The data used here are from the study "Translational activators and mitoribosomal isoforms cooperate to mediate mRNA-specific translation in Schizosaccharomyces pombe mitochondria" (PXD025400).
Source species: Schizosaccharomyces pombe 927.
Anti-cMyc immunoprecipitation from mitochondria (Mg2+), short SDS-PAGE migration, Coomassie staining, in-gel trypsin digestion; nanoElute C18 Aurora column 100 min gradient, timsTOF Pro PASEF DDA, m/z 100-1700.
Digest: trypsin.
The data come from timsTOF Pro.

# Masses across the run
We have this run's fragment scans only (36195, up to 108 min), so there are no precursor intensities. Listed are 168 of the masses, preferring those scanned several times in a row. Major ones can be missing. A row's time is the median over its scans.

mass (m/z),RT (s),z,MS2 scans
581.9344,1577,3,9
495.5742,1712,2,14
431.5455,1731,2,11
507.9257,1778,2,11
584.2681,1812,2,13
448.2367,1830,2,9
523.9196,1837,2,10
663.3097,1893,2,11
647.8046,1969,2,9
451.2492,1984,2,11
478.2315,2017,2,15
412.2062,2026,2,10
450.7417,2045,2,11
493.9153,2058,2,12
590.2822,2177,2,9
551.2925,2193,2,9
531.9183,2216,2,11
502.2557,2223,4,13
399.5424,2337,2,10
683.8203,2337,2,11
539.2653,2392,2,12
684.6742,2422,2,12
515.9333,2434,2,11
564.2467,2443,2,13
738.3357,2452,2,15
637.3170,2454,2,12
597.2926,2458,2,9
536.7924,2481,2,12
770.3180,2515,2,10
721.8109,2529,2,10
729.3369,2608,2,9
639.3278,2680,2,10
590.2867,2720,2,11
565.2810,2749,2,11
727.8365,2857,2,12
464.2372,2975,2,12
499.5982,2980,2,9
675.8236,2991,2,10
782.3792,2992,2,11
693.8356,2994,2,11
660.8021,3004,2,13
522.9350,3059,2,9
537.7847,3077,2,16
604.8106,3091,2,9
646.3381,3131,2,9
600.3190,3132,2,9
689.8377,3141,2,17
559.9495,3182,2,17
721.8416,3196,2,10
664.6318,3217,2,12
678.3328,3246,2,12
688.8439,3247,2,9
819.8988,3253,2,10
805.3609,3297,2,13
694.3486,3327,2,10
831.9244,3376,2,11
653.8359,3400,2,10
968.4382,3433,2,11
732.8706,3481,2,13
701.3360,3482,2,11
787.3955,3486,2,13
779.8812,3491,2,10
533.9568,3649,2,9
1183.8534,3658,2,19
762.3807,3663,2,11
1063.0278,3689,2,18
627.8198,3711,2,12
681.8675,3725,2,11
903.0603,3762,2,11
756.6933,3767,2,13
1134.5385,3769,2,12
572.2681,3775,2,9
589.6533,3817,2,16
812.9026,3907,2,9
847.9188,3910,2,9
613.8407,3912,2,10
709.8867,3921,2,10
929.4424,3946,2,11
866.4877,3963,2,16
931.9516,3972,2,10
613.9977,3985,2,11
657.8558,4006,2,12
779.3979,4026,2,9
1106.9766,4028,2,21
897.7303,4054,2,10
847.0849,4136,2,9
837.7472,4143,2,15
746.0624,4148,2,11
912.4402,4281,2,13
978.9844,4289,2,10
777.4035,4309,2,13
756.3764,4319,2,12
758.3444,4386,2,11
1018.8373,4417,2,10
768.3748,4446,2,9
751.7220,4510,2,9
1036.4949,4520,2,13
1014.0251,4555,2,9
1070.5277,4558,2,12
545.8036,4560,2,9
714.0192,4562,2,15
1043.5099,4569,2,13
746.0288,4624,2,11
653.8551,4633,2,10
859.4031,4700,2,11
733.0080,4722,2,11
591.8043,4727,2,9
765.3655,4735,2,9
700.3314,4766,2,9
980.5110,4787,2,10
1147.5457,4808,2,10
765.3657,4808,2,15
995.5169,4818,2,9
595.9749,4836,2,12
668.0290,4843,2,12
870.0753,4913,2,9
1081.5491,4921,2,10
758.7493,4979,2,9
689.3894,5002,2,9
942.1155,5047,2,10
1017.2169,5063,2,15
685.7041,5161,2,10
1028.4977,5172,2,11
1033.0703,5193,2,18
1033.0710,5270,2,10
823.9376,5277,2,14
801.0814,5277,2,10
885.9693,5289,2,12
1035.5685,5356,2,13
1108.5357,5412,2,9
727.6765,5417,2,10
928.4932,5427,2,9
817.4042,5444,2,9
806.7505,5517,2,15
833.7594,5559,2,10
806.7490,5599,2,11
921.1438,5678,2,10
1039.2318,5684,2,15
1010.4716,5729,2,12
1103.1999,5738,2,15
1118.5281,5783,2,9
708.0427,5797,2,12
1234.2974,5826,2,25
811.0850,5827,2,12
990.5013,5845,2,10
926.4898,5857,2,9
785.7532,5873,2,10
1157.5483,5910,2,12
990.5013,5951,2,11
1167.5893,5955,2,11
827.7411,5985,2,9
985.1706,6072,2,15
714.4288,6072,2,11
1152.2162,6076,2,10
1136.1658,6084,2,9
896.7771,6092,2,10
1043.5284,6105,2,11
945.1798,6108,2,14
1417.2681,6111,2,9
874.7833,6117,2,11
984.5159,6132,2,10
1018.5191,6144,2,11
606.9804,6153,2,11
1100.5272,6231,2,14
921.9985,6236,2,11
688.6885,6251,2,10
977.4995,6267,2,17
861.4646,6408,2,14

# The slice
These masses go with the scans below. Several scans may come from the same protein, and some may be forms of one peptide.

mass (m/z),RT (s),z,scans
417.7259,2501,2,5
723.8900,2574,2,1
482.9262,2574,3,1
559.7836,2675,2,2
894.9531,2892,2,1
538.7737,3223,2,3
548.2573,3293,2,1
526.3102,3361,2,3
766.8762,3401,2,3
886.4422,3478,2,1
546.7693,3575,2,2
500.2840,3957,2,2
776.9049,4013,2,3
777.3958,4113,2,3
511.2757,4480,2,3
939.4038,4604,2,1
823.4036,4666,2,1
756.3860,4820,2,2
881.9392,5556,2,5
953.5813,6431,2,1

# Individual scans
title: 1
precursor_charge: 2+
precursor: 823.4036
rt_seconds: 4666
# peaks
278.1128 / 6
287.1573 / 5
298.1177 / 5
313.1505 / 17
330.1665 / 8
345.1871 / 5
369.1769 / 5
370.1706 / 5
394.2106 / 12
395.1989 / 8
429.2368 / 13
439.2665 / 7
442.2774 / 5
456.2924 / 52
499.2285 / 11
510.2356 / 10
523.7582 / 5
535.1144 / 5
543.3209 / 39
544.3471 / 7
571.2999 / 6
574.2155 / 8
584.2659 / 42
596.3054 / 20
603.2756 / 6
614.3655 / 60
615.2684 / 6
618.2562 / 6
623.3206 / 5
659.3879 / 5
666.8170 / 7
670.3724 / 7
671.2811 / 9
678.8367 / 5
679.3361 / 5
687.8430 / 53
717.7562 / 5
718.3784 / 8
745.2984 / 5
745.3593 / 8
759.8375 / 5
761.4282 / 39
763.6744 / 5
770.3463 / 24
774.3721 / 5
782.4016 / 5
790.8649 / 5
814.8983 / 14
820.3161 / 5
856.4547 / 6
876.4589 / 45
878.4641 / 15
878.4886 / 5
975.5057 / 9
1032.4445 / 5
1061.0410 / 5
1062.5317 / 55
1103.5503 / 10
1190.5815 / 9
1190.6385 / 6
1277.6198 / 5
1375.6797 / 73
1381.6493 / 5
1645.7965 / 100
What each peak is:
313.1505	int(PSQ)
369.1769	b4
439.2665	y4-NH3
456.2924	y4
499.2285	int(PSQW)
543.3209	y5
584.2659	b6
614.3655	y6
678.8367	y12-H2O++
679.3361	y12-NH3++
687.8430	y12++
745.3593	y13++
761.4282	y7
770.3463	b7
814.8983	precursor-NH3++
876.4589	y8
1032.4445	b9
1062.5317	y9
1190.5815	y10
1277.6198	y11
1645.7965	precursor
Interpretation: VGDPSQWDFASPALR - 0.99
Source protein: LisH domain-containing protein C1711.05 (SPBC1711.05, Q9P785)
Likely also present: TEVVLQWANIESQK [z=2] - b3 330.1665, b4 429.2368, b6 670.3724, b7 856.4547, y9 1103.5503

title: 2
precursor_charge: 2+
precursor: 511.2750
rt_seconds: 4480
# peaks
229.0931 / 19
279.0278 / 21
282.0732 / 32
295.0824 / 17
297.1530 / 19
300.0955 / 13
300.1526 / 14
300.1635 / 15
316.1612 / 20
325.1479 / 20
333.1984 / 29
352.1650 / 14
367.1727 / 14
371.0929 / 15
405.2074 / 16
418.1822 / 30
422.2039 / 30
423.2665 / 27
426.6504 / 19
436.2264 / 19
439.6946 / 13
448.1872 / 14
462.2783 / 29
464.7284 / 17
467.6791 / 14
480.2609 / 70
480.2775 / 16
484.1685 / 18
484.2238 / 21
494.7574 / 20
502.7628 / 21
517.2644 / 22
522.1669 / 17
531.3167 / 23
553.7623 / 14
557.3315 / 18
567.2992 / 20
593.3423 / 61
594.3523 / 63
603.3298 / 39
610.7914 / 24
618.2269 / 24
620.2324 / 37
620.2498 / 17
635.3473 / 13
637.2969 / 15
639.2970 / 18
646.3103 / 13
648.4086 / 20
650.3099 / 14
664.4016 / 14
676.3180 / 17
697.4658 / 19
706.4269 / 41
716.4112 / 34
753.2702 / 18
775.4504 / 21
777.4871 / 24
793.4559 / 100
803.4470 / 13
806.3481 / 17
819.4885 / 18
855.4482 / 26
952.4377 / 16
What each peak is:
229.0931	b2
316.1612	y2-NH3
480.2609	y3
502.7628	precursor-NH3++
593.3423	y4
706.4269	y5
775.4504	y6-H2O
793.4559	y6
Interpretation: NNSLLFWK - 0.99
Source protein: Probable diacylglycerol pyrophosphate phosphatase 1 (dpp1, Q9UUA6)

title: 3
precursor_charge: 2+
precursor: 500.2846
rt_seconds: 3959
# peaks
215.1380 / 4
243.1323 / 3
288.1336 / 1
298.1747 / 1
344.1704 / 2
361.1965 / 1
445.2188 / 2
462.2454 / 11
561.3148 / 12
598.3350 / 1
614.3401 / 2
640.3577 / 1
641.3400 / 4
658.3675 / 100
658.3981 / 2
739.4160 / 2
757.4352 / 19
What each peak is:
215.1380	a2
243.1323	b2
288.1336	int(TW)
298.1747	int(PVT)
344.1704	y2-NH3
361.1965	y2
445.2188	y3-NH3
462.2454	y3
561.3148	y4
640.3577	y5-H2O
641.3400	y5-NH3
658.3675	y5
757.4352	y6
Interpretation: EIVPVTWR - 0.99
Source protein: Mitochondrial import receptor subunit tom22 (tom22, O13813)

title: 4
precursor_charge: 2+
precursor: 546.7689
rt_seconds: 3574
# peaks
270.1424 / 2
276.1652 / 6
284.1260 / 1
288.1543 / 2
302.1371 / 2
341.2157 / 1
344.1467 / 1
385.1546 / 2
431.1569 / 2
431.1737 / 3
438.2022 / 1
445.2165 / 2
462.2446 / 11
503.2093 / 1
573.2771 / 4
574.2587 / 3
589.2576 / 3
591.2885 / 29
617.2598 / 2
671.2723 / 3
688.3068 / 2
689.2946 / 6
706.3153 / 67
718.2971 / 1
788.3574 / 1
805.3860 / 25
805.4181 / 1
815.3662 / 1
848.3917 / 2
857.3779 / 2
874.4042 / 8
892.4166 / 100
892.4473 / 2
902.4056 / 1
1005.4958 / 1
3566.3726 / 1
What each peak is:
270.1424	b3-H2O
276.1652	y2
288.1543	b3
344.1467	int(VDE)
431.1569	int(DEW)
431.1737	int(SVDE)
438.2022	y7-NH3++
445.2165	y3-NH3
462.2446	y3
573.2771	y4-H2O
574.2587	y4-NH3
591.2885	y4
688.3068	y5-H2O
689.2946	y5-NH3
706.3153	y5
788.3574	y6-NH3
805.3860	y6
874.4042	y7-H2O
892.4166	y7
1005.4958	y8
Interpretation: SLSVDEWTR - 0.99
Source protein: Dolichyl-phosphate-mannose--protein mannosyltransferase 4 (ogm4, O42933)

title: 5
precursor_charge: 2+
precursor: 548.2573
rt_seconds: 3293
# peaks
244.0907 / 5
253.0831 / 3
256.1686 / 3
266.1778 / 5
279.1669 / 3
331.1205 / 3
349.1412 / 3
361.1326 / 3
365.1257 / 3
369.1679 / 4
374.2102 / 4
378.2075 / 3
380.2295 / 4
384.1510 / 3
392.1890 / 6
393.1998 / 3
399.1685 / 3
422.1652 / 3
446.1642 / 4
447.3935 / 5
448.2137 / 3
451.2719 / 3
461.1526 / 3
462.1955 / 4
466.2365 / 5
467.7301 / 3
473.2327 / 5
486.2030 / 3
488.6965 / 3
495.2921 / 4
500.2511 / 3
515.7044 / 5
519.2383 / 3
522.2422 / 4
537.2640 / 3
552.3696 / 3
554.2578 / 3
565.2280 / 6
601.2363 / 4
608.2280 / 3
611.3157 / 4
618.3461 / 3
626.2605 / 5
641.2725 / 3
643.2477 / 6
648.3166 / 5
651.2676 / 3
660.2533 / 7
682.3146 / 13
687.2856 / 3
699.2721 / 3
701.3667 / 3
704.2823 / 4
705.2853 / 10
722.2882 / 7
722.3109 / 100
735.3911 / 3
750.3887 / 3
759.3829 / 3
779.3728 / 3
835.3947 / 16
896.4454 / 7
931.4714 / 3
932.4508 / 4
What each peak is:
374.2102	b3
462.1955	y4
608.2280	y5-NH3
705.2853	y6-NH3
722.3109	y6
835.3947	y7
932.4508	y8
Interpretation: YPIPYDDGR - 0.99
Source protein: Dolichyl-phosphate-mannose--protein mannosyltransferase 4 (ogm4, O42933)

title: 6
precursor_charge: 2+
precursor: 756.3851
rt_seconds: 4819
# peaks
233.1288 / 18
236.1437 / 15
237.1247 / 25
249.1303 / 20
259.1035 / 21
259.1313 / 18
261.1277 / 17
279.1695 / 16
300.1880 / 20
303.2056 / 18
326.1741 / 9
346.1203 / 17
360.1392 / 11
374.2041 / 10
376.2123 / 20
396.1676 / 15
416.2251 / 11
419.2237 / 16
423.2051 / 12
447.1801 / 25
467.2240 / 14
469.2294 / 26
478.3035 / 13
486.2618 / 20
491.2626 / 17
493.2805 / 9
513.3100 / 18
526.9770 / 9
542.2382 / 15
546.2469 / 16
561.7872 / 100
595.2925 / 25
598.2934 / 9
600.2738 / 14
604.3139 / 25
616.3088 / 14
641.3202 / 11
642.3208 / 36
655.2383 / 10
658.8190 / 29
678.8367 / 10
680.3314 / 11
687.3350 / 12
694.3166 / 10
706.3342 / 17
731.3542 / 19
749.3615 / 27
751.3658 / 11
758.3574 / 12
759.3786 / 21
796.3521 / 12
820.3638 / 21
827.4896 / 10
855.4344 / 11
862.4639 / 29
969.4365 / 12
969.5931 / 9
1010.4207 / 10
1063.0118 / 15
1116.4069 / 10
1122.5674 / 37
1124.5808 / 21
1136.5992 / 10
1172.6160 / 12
What each peak is:
259.1035	b2-H2O
303.2056	y3
374.2041	int(LPY)
561.7872	y10++
731.3542	y7-H2O
749.3615	y7
862.4639	y8
1122.5674	y10
Interpretation: EFLPYLTTEDVGK - 0.90
Source protein: LisH domain-containing protein C1711.05 (SPBC1711.05, Q9P785)

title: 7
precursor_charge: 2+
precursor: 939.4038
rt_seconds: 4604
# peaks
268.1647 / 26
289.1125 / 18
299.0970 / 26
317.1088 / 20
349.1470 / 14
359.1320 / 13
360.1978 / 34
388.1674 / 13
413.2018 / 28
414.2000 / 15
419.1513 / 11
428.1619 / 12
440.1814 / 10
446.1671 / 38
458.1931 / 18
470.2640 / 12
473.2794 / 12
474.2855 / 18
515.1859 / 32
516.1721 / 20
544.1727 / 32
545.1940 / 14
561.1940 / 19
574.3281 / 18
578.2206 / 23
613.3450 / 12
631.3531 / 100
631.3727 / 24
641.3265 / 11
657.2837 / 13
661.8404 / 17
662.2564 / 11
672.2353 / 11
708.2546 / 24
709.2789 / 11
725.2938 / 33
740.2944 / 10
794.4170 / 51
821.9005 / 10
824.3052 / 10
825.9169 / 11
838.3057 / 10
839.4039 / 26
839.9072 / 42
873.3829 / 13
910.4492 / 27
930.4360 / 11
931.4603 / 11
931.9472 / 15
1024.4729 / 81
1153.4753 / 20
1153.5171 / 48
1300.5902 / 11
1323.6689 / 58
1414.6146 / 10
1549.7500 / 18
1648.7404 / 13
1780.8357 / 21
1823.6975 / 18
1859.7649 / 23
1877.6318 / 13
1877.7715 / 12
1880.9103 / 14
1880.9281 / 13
What each peak is:
289.1125	a3
299.0970	b3-H2O
317.1088	b3
360.1978	y3
446.1671	b4-H2O
473.2794	y4
561.1940	b5-NH3
574.3281	y5
578.2206	b5
613.3450	y6-H2O
631.3531	y6
708.2546	b6-NH3
725.2938	b6
794.4170	y7
873.3829	y15-NH3++
1024.4729	y9
1153.5171	y10
1300.5902	y11
1414.6146	y12
1648.7404	y14
Interpretation: DNSFNFEDDYGTLANR - 0.99
Source protein: LisH domain-containing protein C1711.05 (SPBC1711.05, Q9P785)

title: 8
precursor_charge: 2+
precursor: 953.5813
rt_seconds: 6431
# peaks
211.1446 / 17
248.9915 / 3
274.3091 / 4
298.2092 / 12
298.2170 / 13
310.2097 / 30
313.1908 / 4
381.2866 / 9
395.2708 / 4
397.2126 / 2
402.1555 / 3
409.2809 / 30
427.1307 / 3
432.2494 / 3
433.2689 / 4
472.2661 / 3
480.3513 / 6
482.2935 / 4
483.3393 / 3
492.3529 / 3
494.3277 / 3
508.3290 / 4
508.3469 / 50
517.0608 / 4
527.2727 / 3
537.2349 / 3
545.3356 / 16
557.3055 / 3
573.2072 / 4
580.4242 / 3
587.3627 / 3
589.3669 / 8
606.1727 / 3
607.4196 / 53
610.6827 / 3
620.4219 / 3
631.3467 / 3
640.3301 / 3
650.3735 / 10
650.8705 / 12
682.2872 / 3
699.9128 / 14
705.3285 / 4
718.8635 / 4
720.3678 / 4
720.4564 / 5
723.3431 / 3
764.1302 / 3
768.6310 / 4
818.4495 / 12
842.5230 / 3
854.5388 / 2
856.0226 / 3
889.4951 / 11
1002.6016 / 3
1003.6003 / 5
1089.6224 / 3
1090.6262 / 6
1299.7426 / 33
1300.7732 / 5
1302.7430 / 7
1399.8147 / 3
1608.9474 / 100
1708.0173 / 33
What each peak is:
211.1446	int(PL)
298.2092	b3
395.2708	b4
409.2809	int(VVPL)
432.2494	y4
480.3513	a5
508.3469	b5
545.3356	y5
607.4196	b6
650.3735	y12++
650.8705	y12++ iso1
699.9128	y13++
818.4495	y7
889.4951	y8
1089.6224	y10
1299.7426	y12
1608.9474	y15
1708.0173	y16
Interpretation: VVVPLVPLSIASWIGLSR - 0.99
Source protein: Probable diacylglycerol pyrophosphate phosphatase 1 (dpp1, Q9UUA6)

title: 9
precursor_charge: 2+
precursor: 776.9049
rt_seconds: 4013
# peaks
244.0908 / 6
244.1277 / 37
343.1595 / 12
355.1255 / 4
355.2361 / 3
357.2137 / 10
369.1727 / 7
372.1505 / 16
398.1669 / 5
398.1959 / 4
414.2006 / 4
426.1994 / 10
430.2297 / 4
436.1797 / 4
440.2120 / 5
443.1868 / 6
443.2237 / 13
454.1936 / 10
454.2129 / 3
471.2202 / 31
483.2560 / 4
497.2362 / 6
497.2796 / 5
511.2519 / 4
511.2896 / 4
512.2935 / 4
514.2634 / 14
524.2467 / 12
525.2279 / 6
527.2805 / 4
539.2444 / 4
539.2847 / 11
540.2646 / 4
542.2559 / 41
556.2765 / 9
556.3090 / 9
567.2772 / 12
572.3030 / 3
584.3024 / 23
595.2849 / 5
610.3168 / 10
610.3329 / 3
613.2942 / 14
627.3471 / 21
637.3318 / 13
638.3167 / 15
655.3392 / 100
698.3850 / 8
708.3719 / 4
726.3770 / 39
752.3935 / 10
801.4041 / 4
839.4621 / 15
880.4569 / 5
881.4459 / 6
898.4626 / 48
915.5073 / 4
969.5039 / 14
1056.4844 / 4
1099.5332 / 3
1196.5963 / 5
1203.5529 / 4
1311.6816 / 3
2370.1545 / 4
What each peak is:
244.0908	int(NE)
244.1277	y2
343.1595	int(NEV)
355.1255	b4-NH3
357.2137	y3
372.1505	b4
414.2006	int(ANEV)
443.2237	a5
454.1936	b5-NH3
471.2202	b5
556.3090	a6
567.2772	b6-NH3
572.3030	y6
584.3024	b6
627.3471	a7
637.3318	b7-H2O
638.3167	b7-NH3
655.3392	b7
726.3770	y8-H2O
752.3935	b8
801.4041	y9
880.4569	b10
881.4459	y10-NH3
898.4626	y10
969.5039	y11
1196.5963	b14
Interpretation: GANEVIAPGATSGALPQ - 0.99
Source protein: Mitochondrial import receptor subunit tom22 (tom22, O13813)

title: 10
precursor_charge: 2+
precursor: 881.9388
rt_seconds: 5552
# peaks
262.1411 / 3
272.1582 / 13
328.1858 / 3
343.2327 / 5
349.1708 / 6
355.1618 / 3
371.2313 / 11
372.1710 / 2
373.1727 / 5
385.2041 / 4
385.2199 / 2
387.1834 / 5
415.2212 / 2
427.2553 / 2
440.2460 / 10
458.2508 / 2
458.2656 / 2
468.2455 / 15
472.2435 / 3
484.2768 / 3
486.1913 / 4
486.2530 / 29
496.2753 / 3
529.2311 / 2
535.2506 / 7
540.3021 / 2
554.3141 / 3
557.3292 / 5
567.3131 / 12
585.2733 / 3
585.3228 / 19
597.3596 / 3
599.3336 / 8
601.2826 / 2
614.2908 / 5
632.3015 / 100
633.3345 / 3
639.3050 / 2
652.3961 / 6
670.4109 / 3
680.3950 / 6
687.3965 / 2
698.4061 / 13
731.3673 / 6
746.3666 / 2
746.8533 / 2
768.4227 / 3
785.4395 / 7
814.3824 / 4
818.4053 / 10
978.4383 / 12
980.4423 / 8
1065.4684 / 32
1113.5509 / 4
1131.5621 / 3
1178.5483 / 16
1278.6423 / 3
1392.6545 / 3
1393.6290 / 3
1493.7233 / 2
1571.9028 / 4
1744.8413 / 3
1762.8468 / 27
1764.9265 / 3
What each peak is:
262.1411	y2
272.1582	b3
328.1858	int(LVD)
343.2327	a4
349.1708	y3
371.2313	b4
385.2041	int(GLVD)
415.2212	int(DVLS)
427.2553	int(LVDV)
468.2455	b5-H2O
486.2530	b5
535.2506	y4
557.3292	a6
567.3131	b6-H2O
585.3228	b6
614.2908	y5-H2O
632.3015	y5
639.3050	y11++
670.4109	a7
680.3950	b7-H2O
698.4061	b7
731.3673	y6
746.3666	y13++
785.4395	b8
818.4053	y7
978.4383	y8
1065.4684	y9
1113.5509	b11-H2O
1131.5621	b11
1178.5483	y10
1392.6545	y12
Interpretation: TGLVDVLSC[+57.0215]SVPWSDK - 0.99
Source protein: Probable diacylglycerol pyrophosphate phosphatase 1 (dpp1, Q9UUA6)

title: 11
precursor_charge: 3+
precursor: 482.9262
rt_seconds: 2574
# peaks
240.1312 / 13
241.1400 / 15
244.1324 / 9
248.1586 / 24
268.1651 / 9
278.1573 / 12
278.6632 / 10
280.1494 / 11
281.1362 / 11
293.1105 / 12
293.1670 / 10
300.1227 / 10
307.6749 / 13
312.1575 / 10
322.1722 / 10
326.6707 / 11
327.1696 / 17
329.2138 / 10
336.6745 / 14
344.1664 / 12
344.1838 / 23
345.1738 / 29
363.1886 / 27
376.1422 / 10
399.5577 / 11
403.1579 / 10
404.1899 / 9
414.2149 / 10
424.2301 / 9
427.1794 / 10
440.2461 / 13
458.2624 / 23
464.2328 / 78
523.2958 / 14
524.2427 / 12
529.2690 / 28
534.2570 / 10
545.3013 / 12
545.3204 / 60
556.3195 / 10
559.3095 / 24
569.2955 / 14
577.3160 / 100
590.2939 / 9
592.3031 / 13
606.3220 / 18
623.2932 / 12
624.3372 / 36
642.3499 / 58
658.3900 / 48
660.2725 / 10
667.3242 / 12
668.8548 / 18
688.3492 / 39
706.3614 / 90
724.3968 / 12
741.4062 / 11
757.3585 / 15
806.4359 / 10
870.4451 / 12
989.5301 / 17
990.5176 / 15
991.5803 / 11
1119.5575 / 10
What each peak is:
248.1586	y2
278.1573	b5++
329.2138	b3
345.1738	y3-H2O
363.1886	y3
440.2461	b4-H2O
458.2624	b4
464.2328	y4
559.3095	y5-H2O
577.3160	y5
624.3372	b6-H2O
642.3499	b6
688.3492	y6-H2O
706.3614	y6
724.3968	b7-NH3
741.4062	b7
870.4451	b8
989.5301	y9
Interpretation: LSKEPSVELTDTK - 0.99
Source protein: Dolichyl-phosphate-mannose--protein mannosyltransferase 4 (ogm4, O42933)

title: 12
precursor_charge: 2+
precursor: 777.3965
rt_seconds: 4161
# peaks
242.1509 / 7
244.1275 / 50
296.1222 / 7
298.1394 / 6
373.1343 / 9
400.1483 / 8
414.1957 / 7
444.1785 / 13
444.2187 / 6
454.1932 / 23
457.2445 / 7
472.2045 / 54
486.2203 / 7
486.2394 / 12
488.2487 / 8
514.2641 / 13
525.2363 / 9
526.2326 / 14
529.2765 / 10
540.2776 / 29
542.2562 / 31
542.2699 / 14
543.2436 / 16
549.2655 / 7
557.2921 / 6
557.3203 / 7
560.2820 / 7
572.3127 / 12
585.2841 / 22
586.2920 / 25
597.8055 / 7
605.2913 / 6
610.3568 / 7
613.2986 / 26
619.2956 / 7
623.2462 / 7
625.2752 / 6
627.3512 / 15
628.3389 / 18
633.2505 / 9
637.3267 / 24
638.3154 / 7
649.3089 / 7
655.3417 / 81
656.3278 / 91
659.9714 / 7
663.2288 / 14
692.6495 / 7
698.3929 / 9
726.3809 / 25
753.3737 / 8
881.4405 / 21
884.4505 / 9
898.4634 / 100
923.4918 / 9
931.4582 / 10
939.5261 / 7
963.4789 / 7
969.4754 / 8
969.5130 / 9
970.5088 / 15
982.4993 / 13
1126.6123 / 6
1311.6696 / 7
Relative to scan 9, this peptide measures about 0.98 Da heavier. The peaks in common include scan 9's y2, y6, y10 and y11. Shifted by that mass: scan 9's b4 to 373.1343, b5 to 472.2045, b6 to 585.2841, b7 to 656.3278, b8 to 753.3737.
What each peak is:
242.1509	int(GAL)
244.1275	y2
373.1343	b4
414.1957	int(PGATS)
454.1932	b5-H2O
472.2045	b5
557.2921	a6
572.3127	y6
585.2841	b6
638.3154	b7-H2O
655.3417	y7-H2O
656.3278	b7
726.3809	y8-H2O
753.3737	b8
881.4405	b10
898.4634	y10
969.5130	y11
982.4993	b11
Interpretation: GAN[+0.9840]EVIAPGATSGALPQ - 0.95
Source protein: Mitochondrial import receptor subunit tom22 (tom22, O13813)

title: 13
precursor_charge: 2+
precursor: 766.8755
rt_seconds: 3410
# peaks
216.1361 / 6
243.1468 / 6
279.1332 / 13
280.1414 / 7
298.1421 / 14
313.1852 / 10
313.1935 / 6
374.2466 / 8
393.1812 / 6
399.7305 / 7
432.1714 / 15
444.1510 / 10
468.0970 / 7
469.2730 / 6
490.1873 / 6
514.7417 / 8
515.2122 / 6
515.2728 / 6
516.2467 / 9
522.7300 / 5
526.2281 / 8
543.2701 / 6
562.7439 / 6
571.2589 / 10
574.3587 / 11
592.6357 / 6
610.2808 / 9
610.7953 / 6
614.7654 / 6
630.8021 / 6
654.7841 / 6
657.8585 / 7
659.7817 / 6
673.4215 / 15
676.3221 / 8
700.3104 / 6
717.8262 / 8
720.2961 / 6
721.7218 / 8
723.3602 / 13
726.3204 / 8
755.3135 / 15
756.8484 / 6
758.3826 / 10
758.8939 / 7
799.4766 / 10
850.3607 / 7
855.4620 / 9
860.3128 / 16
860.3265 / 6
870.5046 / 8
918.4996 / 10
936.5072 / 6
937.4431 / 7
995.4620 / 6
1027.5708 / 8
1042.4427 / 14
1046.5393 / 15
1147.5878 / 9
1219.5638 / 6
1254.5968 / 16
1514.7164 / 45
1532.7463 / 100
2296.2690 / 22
What each peak is:
374.2466	y3
574.3587	y5
673.4215	y6
723.3602	y13++
860.3265	b8
1046.5393	y9
1147.5878	y10
1532.7463	precursor
Interpretation: SPNSTEEDVSLNLK - 0.90
Source protein: Dolichyl-phosphate-mannose--protein mannosyltransferase 4 (ogm4, O42933)

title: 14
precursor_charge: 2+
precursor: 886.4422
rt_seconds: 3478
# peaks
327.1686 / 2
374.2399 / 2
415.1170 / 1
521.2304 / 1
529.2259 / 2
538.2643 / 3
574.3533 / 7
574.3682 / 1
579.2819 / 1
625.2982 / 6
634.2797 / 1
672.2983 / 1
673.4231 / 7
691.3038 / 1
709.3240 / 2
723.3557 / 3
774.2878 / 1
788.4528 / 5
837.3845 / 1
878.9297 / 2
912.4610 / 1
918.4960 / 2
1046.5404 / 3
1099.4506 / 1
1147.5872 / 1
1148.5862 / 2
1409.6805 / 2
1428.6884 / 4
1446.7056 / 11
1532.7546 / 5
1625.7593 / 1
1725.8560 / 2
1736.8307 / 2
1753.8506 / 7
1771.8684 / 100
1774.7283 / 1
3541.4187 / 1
Compared with scan 13, the neutral mass is about 239.13 Da heavier. Recurring here: scan 13's y3, y5, y6, y9, y10 and y13++. Shifted by that mass: scan 13's b8 to 1099.4506 (b10 here).
What each peak is:
327.1686	b3
374.2399	y3
521.2304	b5-NH3
529.2259	int(PNSTE)
538.2643	b5
574.3533	y5
625.2982	b6
634.2797	b12-H2O++
673.4231	y6
691.3038	b13-NH3++
709.3240	b7-NH3
723.3557	y13++
788.4528	y7
837.3845	b8-H2O
1046.5404	y9
1099.4506	b10
1147.5872	y10
1428.6884	y13-NH3
1532.7546	y14
1625.7593	b15
1771.8684	precursor
Interpretation: [-17.0265]-QKSPNSTEEDVSLNLK - 0.99
Source protein: Dolichyl-phosphate-mannose--protein mannosyltransferase 4 (ogm4, O42933)

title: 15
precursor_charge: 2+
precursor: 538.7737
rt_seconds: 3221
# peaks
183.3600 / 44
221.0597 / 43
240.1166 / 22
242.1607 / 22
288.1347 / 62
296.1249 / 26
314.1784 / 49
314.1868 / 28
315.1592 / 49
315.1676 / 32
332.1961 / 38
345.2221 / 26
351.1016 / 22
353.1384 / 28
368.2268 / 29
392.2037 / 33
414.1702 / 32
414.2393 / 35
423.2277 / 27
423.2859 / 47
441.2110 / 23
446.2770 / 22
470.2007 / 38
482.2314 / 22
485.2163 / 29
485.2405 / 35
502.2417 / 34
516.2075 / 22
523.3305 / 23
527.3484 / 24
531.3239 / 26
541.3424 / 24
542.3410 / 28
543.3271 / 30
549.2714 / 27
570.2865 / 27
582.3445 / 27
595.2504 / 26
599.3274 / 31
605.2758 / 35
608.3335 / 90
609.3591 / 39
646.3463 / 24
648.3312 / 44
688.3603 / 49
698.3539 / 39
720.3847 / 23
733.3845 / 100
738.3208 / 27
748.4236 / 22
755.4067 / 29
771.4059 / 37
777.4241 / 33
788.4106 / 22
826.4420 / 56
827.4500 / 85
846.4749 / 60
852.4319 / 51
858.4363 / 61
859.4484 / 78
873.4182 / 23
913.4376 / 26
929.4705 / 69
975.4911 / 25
What each peak is:
288.1347	b3-H2O
315.1676	y3-NH3
332.1961	y3
608.3335	y5
771.4059	y6
858.4363	y7
873.4182	b7
929.4705	y8
Interpretation: FASYYLQGK - 0.99
Source protein: Dolichyl-phosphate-mannose--protein mannosyltransferase 4 (ogm4, O42933)

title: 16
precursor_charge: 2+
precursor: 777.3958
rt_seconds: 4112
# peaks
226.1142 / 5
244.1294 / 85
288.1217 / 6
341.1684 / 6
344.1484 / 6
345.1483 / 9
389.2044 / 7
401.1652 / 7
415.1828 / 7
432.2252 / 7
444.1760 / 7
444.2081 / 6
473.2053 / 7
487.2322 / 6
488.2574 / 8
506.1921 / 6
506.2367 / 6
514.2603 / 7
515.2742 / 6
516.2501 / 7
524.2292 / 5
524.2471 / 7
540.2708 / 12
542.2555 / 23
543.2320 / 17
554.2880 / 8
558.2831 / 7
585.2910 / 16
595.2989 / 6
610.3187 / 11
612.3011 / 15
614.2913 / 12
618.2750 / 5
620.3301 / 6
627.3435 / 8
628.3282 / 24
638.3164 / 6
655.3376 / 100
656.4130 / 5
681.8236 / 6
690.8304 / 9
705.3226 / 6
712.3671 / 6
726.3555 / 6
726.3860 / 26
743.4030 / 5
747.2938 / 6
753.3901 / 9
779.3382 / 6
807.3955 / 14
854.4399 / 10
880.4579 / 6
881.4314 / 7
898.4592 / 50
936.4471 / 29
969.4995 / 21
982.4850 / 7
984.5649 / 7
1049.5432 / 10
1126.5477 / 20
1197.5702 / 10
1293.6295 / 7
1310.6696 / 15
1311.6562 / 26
The same precursor as scan 12. Recurring here: that scan's b6, b8, b10, b11, y2, y10 and y11.
What each peak is:
244.1294	y2
344.1484	int(N[+0.9840]EV)
415.1828	int(AN[+0.9840]EV)
554.2880	y6-H2O
585.2910	b6
638.3164	b7-H2O
655.3376	y7-H2O
726.3860	y8-H2O
753.3901	b8
880.4579	y10-H2O
881.4314	b10
898.4592	y10
969.4995	y11
982.4850	b11
1126.5477	b13
1197.5702	b14
1293.6295	b15-NH3
1310.6696	b15
Interpretation: GAN[+0.9840]EVIAPGATSGALPQ - 0.90
Source protein: Mitochondrial import receptor subunit tom22 (tom22, O13813)

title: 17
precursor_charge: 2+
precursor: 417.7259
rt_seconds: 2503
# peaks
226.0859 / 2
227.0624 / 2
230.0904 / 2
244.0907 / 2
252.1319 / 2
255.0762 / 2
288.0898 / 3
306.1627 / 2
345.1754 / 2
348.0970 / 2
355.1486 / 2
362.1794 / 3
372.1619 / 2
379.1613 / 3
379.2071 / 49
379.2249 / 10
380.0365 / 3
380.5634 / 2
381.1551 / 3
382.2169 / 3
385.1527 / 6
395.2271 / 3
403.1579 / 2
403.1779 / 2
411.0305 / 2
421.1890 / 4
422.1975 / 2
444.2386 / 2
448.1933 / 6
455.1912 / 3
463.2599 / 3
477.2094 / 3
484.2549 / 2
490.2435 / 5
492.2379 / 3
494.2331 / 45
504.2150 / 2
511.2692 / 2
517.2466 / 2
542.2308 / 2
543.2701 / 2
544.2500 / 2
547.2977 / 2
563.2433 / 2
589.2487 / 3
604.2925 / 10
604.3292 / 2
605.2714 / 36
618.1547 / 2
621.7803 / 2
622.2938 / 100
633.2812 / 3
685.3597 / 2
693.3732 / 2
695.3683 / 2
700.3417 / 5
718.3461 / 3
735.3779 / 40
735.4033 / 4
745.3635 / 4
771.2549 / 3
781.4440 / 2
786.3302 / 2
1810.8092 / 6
What each peak is:
244.0907	int(QD)
362.1794	y3-NH3
379.2071	y3
477.2094	y4-NH3
494.2331	y4
604.2925	y5-H2O
605.2714	y5-NH3
622.2938	y5
718.3461	y6-NH3
735.3779	y6
Interpretation: VLQDGFR - 0.99
Source protein: Probable diacylglycerol pyrophosphate phosphatase 1 (dpp1, Q9UUA6)

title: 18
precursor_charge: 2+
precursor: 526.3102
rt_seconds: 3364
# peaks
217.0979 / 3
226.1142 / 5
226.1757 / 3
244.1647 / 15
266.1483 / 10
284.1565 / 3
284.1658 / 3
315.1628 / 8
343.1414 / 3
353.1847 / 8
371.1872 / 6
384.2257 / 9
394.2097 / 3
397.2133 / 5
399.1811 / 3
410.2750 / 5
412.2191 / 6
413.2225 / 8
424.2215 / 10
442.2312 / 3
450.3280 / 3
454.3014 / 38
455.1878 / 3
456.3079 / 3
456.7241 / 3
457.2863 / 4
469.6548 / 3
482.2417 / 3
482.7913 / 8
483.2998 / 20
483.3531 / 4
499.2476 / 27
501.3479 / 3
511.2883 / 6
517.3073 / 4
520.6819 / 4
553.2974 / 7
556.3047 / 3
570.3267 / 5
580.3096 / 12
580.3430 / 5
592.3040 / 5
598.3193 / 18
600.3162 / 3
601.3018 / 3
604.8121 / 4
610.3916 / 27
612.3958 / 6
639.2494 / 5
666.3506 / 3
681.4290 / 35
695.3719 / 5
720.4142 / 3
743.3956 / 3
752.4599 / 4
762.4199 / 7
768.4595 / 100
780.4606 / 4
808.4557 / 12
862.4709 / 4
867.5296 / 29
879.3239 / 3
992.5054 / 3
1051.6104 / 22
What each peak is:
244.1647	y2
266.1483	b3-H2O
284.1565	b3
353.1847	b4-H2O
412.2191	int(PVSAG)
424.2215	b5-H2O
442.2312	b5
454.3014	y4
482.7913	y10++
499.2476	b6
511.2883	int(PVSAGV)
517.3073	precursor-H2O++
570.3267	a7
580.3096	b7-H2O
598.3193	b7
610.3916	y6
681.4290	y7
695.3719	b8
768.4595	y8
780.4606	a9
808.4557	b9
867.5296	y9
1051.6104	precursor
Interpretation: SPVSAGVPIPK - 0.99
Source protein: Dolichyl-phosphate-mannose--protein mannosyltransferase 4 (ogm4, O42933)

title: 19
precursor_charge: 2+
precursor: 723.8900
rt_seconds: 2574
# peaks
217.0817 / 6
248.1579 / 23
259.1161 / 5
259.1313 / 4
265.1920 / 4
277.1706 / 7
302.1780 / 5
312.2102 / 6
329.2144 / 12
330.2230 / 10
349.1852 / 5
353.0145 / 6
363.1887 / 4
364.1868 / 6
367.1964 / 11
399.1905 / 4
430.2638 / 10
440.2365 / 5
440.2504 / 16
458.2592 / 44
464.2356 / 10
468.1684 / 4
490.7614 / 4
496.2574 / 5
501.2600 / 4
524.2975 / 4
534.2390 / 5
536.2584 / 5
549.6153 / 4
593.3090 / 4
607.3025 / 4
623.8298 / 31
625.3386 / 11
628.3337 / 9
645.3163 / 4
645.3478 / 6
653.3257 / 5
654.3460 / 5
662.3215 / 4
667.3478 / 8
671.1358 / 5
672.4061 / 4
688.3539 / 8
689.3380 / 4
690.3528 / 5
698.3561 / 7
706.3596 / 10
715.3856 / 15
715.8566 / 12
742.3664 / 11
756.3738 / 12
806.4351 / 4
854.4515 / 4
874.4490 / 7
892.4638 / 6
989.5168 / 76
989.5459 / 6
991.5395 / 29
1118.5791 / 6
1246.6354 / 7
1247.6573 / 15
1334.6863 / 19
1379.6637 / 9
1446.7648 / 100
The same neutral mass as scan 11, at another charge and at about the same time. Shared peaks include that scan's b3, b4, y2, y3, y4, y6 and y9.
What each peak is:
217.0817	int(TD)
248.1579	y2
329.2144	b3
363.1887	y3
430.2638	a4
440.2504	b4-H2O
458.2592	b4
464.2356	y4
623.8298	y11++
667.3478	y12++
688.3539	y6-H2O
689.3380	y6-NH3
706.3596	y6
715.3856	precursor-NH3++
874.4490	y8-H2O
892.4638	y8
989.5168	y9
1118.5791	y10
1246.6354	y11
1446.7648	precursor
Interpretation: LSKEPSVELTDTK - 0.99
Source protein: Dolichyl-phosphate-mannose--protein mannosyltransferase 4 (ogm4, O42933)

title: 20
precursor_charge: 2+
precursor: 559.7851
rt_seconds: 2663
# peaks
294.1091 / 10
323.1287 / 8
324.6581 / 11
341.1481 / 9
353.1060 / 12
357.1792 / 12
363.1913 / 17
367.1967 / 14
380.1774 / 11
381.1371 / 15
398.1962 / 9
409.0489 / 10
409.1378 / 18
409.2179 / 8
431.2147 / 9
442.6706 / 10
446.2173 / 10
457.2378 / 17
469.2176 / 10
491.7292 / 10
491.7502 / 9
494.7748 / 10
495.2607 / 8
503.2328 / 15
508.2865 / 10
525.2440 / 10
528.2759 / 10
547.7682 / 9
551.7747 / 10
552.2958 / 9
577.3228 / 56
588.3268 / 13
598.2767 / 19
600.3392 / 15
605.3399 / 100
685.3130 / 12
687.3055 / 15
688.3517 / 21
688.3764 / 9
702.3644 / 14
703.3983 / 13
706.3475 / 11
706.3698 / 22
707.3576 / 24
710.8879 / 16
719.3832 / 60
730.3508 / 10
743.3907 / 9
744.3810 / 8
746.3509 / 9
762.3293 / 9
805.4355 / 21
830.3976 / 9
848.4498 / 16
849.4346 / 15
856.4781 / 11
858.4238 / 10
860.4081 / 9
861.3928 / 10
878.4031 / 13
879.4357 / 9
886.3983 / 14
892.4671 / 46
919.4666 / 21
Compared with scan 11, the neutral mass is about 328.20 Da lighter. Shared peaks include that scan's y3, y5 and y6.
What each peak is:
363.1913	y3
431.2147	int(LTDT)
495.2607	y9++
577.3228	y5
688.3517	y6-H2O
706.3698	y6
805.4355	y7
892.4671	y8
Interpretation: EPSVELTDTK - 0.99
Source protein: Dolichyl-phosphate-mannose--protein mannosyltransferase 4 (ogm4, O42933)

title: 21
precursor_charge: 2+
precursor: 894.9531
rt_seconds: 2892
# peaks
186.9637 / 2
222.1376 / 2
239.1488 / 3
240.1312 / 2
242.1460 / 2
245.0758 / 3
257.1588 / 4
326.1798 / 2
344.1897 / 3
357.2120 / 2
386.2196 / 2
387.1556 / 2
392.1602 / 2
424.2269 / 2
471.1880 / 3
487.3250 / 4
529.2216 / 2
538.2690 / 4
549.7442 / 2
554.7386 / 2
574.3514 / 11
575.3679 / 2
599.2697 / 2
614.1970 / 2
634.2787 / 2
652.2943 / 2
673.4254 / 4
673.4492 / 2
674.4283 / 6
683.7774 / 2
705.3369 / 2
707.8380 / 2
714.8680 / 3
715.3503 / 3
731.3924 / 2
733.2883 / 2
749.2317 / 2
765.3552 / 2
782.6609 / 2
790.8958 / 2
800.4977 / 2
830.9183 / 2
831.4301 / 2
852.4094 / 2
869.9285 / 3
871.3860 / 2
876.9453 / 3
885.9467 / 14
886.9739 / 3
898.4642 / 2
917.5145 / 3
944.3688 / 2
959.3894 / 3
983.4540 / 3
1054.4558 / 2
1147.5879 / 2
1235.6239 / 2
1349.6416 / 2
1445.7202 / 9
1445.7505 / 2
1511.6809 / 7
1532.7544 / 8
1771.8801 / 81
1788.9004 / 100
Compared with scan 14, the neutral mass is about 17.02 Da heavier. Shared peaks include scan 14's y5, y6, y10 and y14. Shifted by that mass: scan 14's b3 to 344.1897.
What each peak is:
239.1488	b2-H2O
240.1312	b2-NH3
257.1588	b2
326.1798	b3-H2O
344.1897	b3
357.2120	y3-NH3
424.2269	b4-NH3
487.3250	y4
529.2216	int(PNSTE)
538.2690	b5-NH3
549.7442	b10-H2O++
574.3514	y5
599.2697	b11-H2O++
673.4254	y6
765.3552	b14++
830.9183	y15++
885.9467	precursor-H2O++
983.4540	b9-H2O
1147.5879	y10
1445.7202	y13
1511.6809	b14-H2O
1532.7544	y14
1788.9004	precursor
Interpretation: QKSPNSTEEDVSLNLK - 0.99
Source protein: Dolichyl-phosphate-mannose--protein mannosyltransferase 4 (ogm4, O42933)

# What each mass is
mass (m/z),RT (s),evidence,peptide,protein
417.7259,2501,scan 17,VLQDGFR,dpp1
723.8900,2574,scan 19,LSKEPSVELTDTK,ogm4
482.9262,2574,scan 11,LSKEPSVELTDTK,ogm4
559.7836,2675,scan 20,EPSVELTDTK,ogm4
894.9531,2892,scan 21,QKSPNSTEEDVSLNLK,ogm4
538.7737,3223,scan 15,FASYYLQGK,ogm4
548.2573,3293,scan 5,YPIPYDDGR,ogm4
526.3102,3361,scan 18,SPVSAGVPIPK,ogm4
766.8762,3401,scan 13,SPNSTEEDVSLNLK,ogm4
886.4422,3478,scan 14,[-17.0265]-QKSPNSTEEDVSLNLK,ogm4
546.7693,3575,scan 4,SLSVDEWTR,ogm4
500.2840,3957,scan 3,EIVPVTWR,tom22
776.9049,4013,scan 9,GANEVIAPGATSGALPQ,tom22
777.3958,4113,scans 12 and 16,GAN[+0.9840]EVIAPGATSGALPQ,tom22
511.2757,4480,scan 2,NNSLLFWK,dpp1
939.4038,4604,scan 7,DNSFNFEDDYGTLANR,SPBC1711.05
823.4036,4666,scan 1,VGDPSQWDFASPALR,SPBC1711.05
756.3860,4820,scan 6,EFLPYLTTEDVGK,SPBC1711.05
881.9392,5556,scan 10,TGLVDVLSC[+57.0215]SVPWSDK,dpp1
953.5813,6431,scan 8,VVVPLVPLSIASWIGLSR,dpp1

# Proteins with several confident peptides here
- Scans 1, 6 and 7: 3 peptides of LisH domain-containing protein C1711.05 (SPBC1711.05, Q9P785). These scans cover residues 56-68 and 385-415 of its 451 residues.
- Scans 2, 8, 10 and 17: 4 peptides of Probable diacylglycerol pyrophosphate phosphatase 1 (dpp1, Q9UUA6). These scans cover residues 84-91, 134-156 and 193-210 of its 279 residues.
- Scans 3, 9, 12 and 16: 2 peptides of Mitochondrial import receptor subunit tom22 (tom22, O13813). These scans cover residues 60-67 and 128-144 of its 144 residues.
- Scans 4, 5, 11, 13, 14, 15, 18, 19, 20 and 21: 8 peptides of Dolichyl-phosphate-mannose--protein mannosyltransferase 4 (ogm4, O42933). These scans cover residues 15-27, 36-51, 93-101, 363-371, 699-709 and 755-763 of its 778 residues.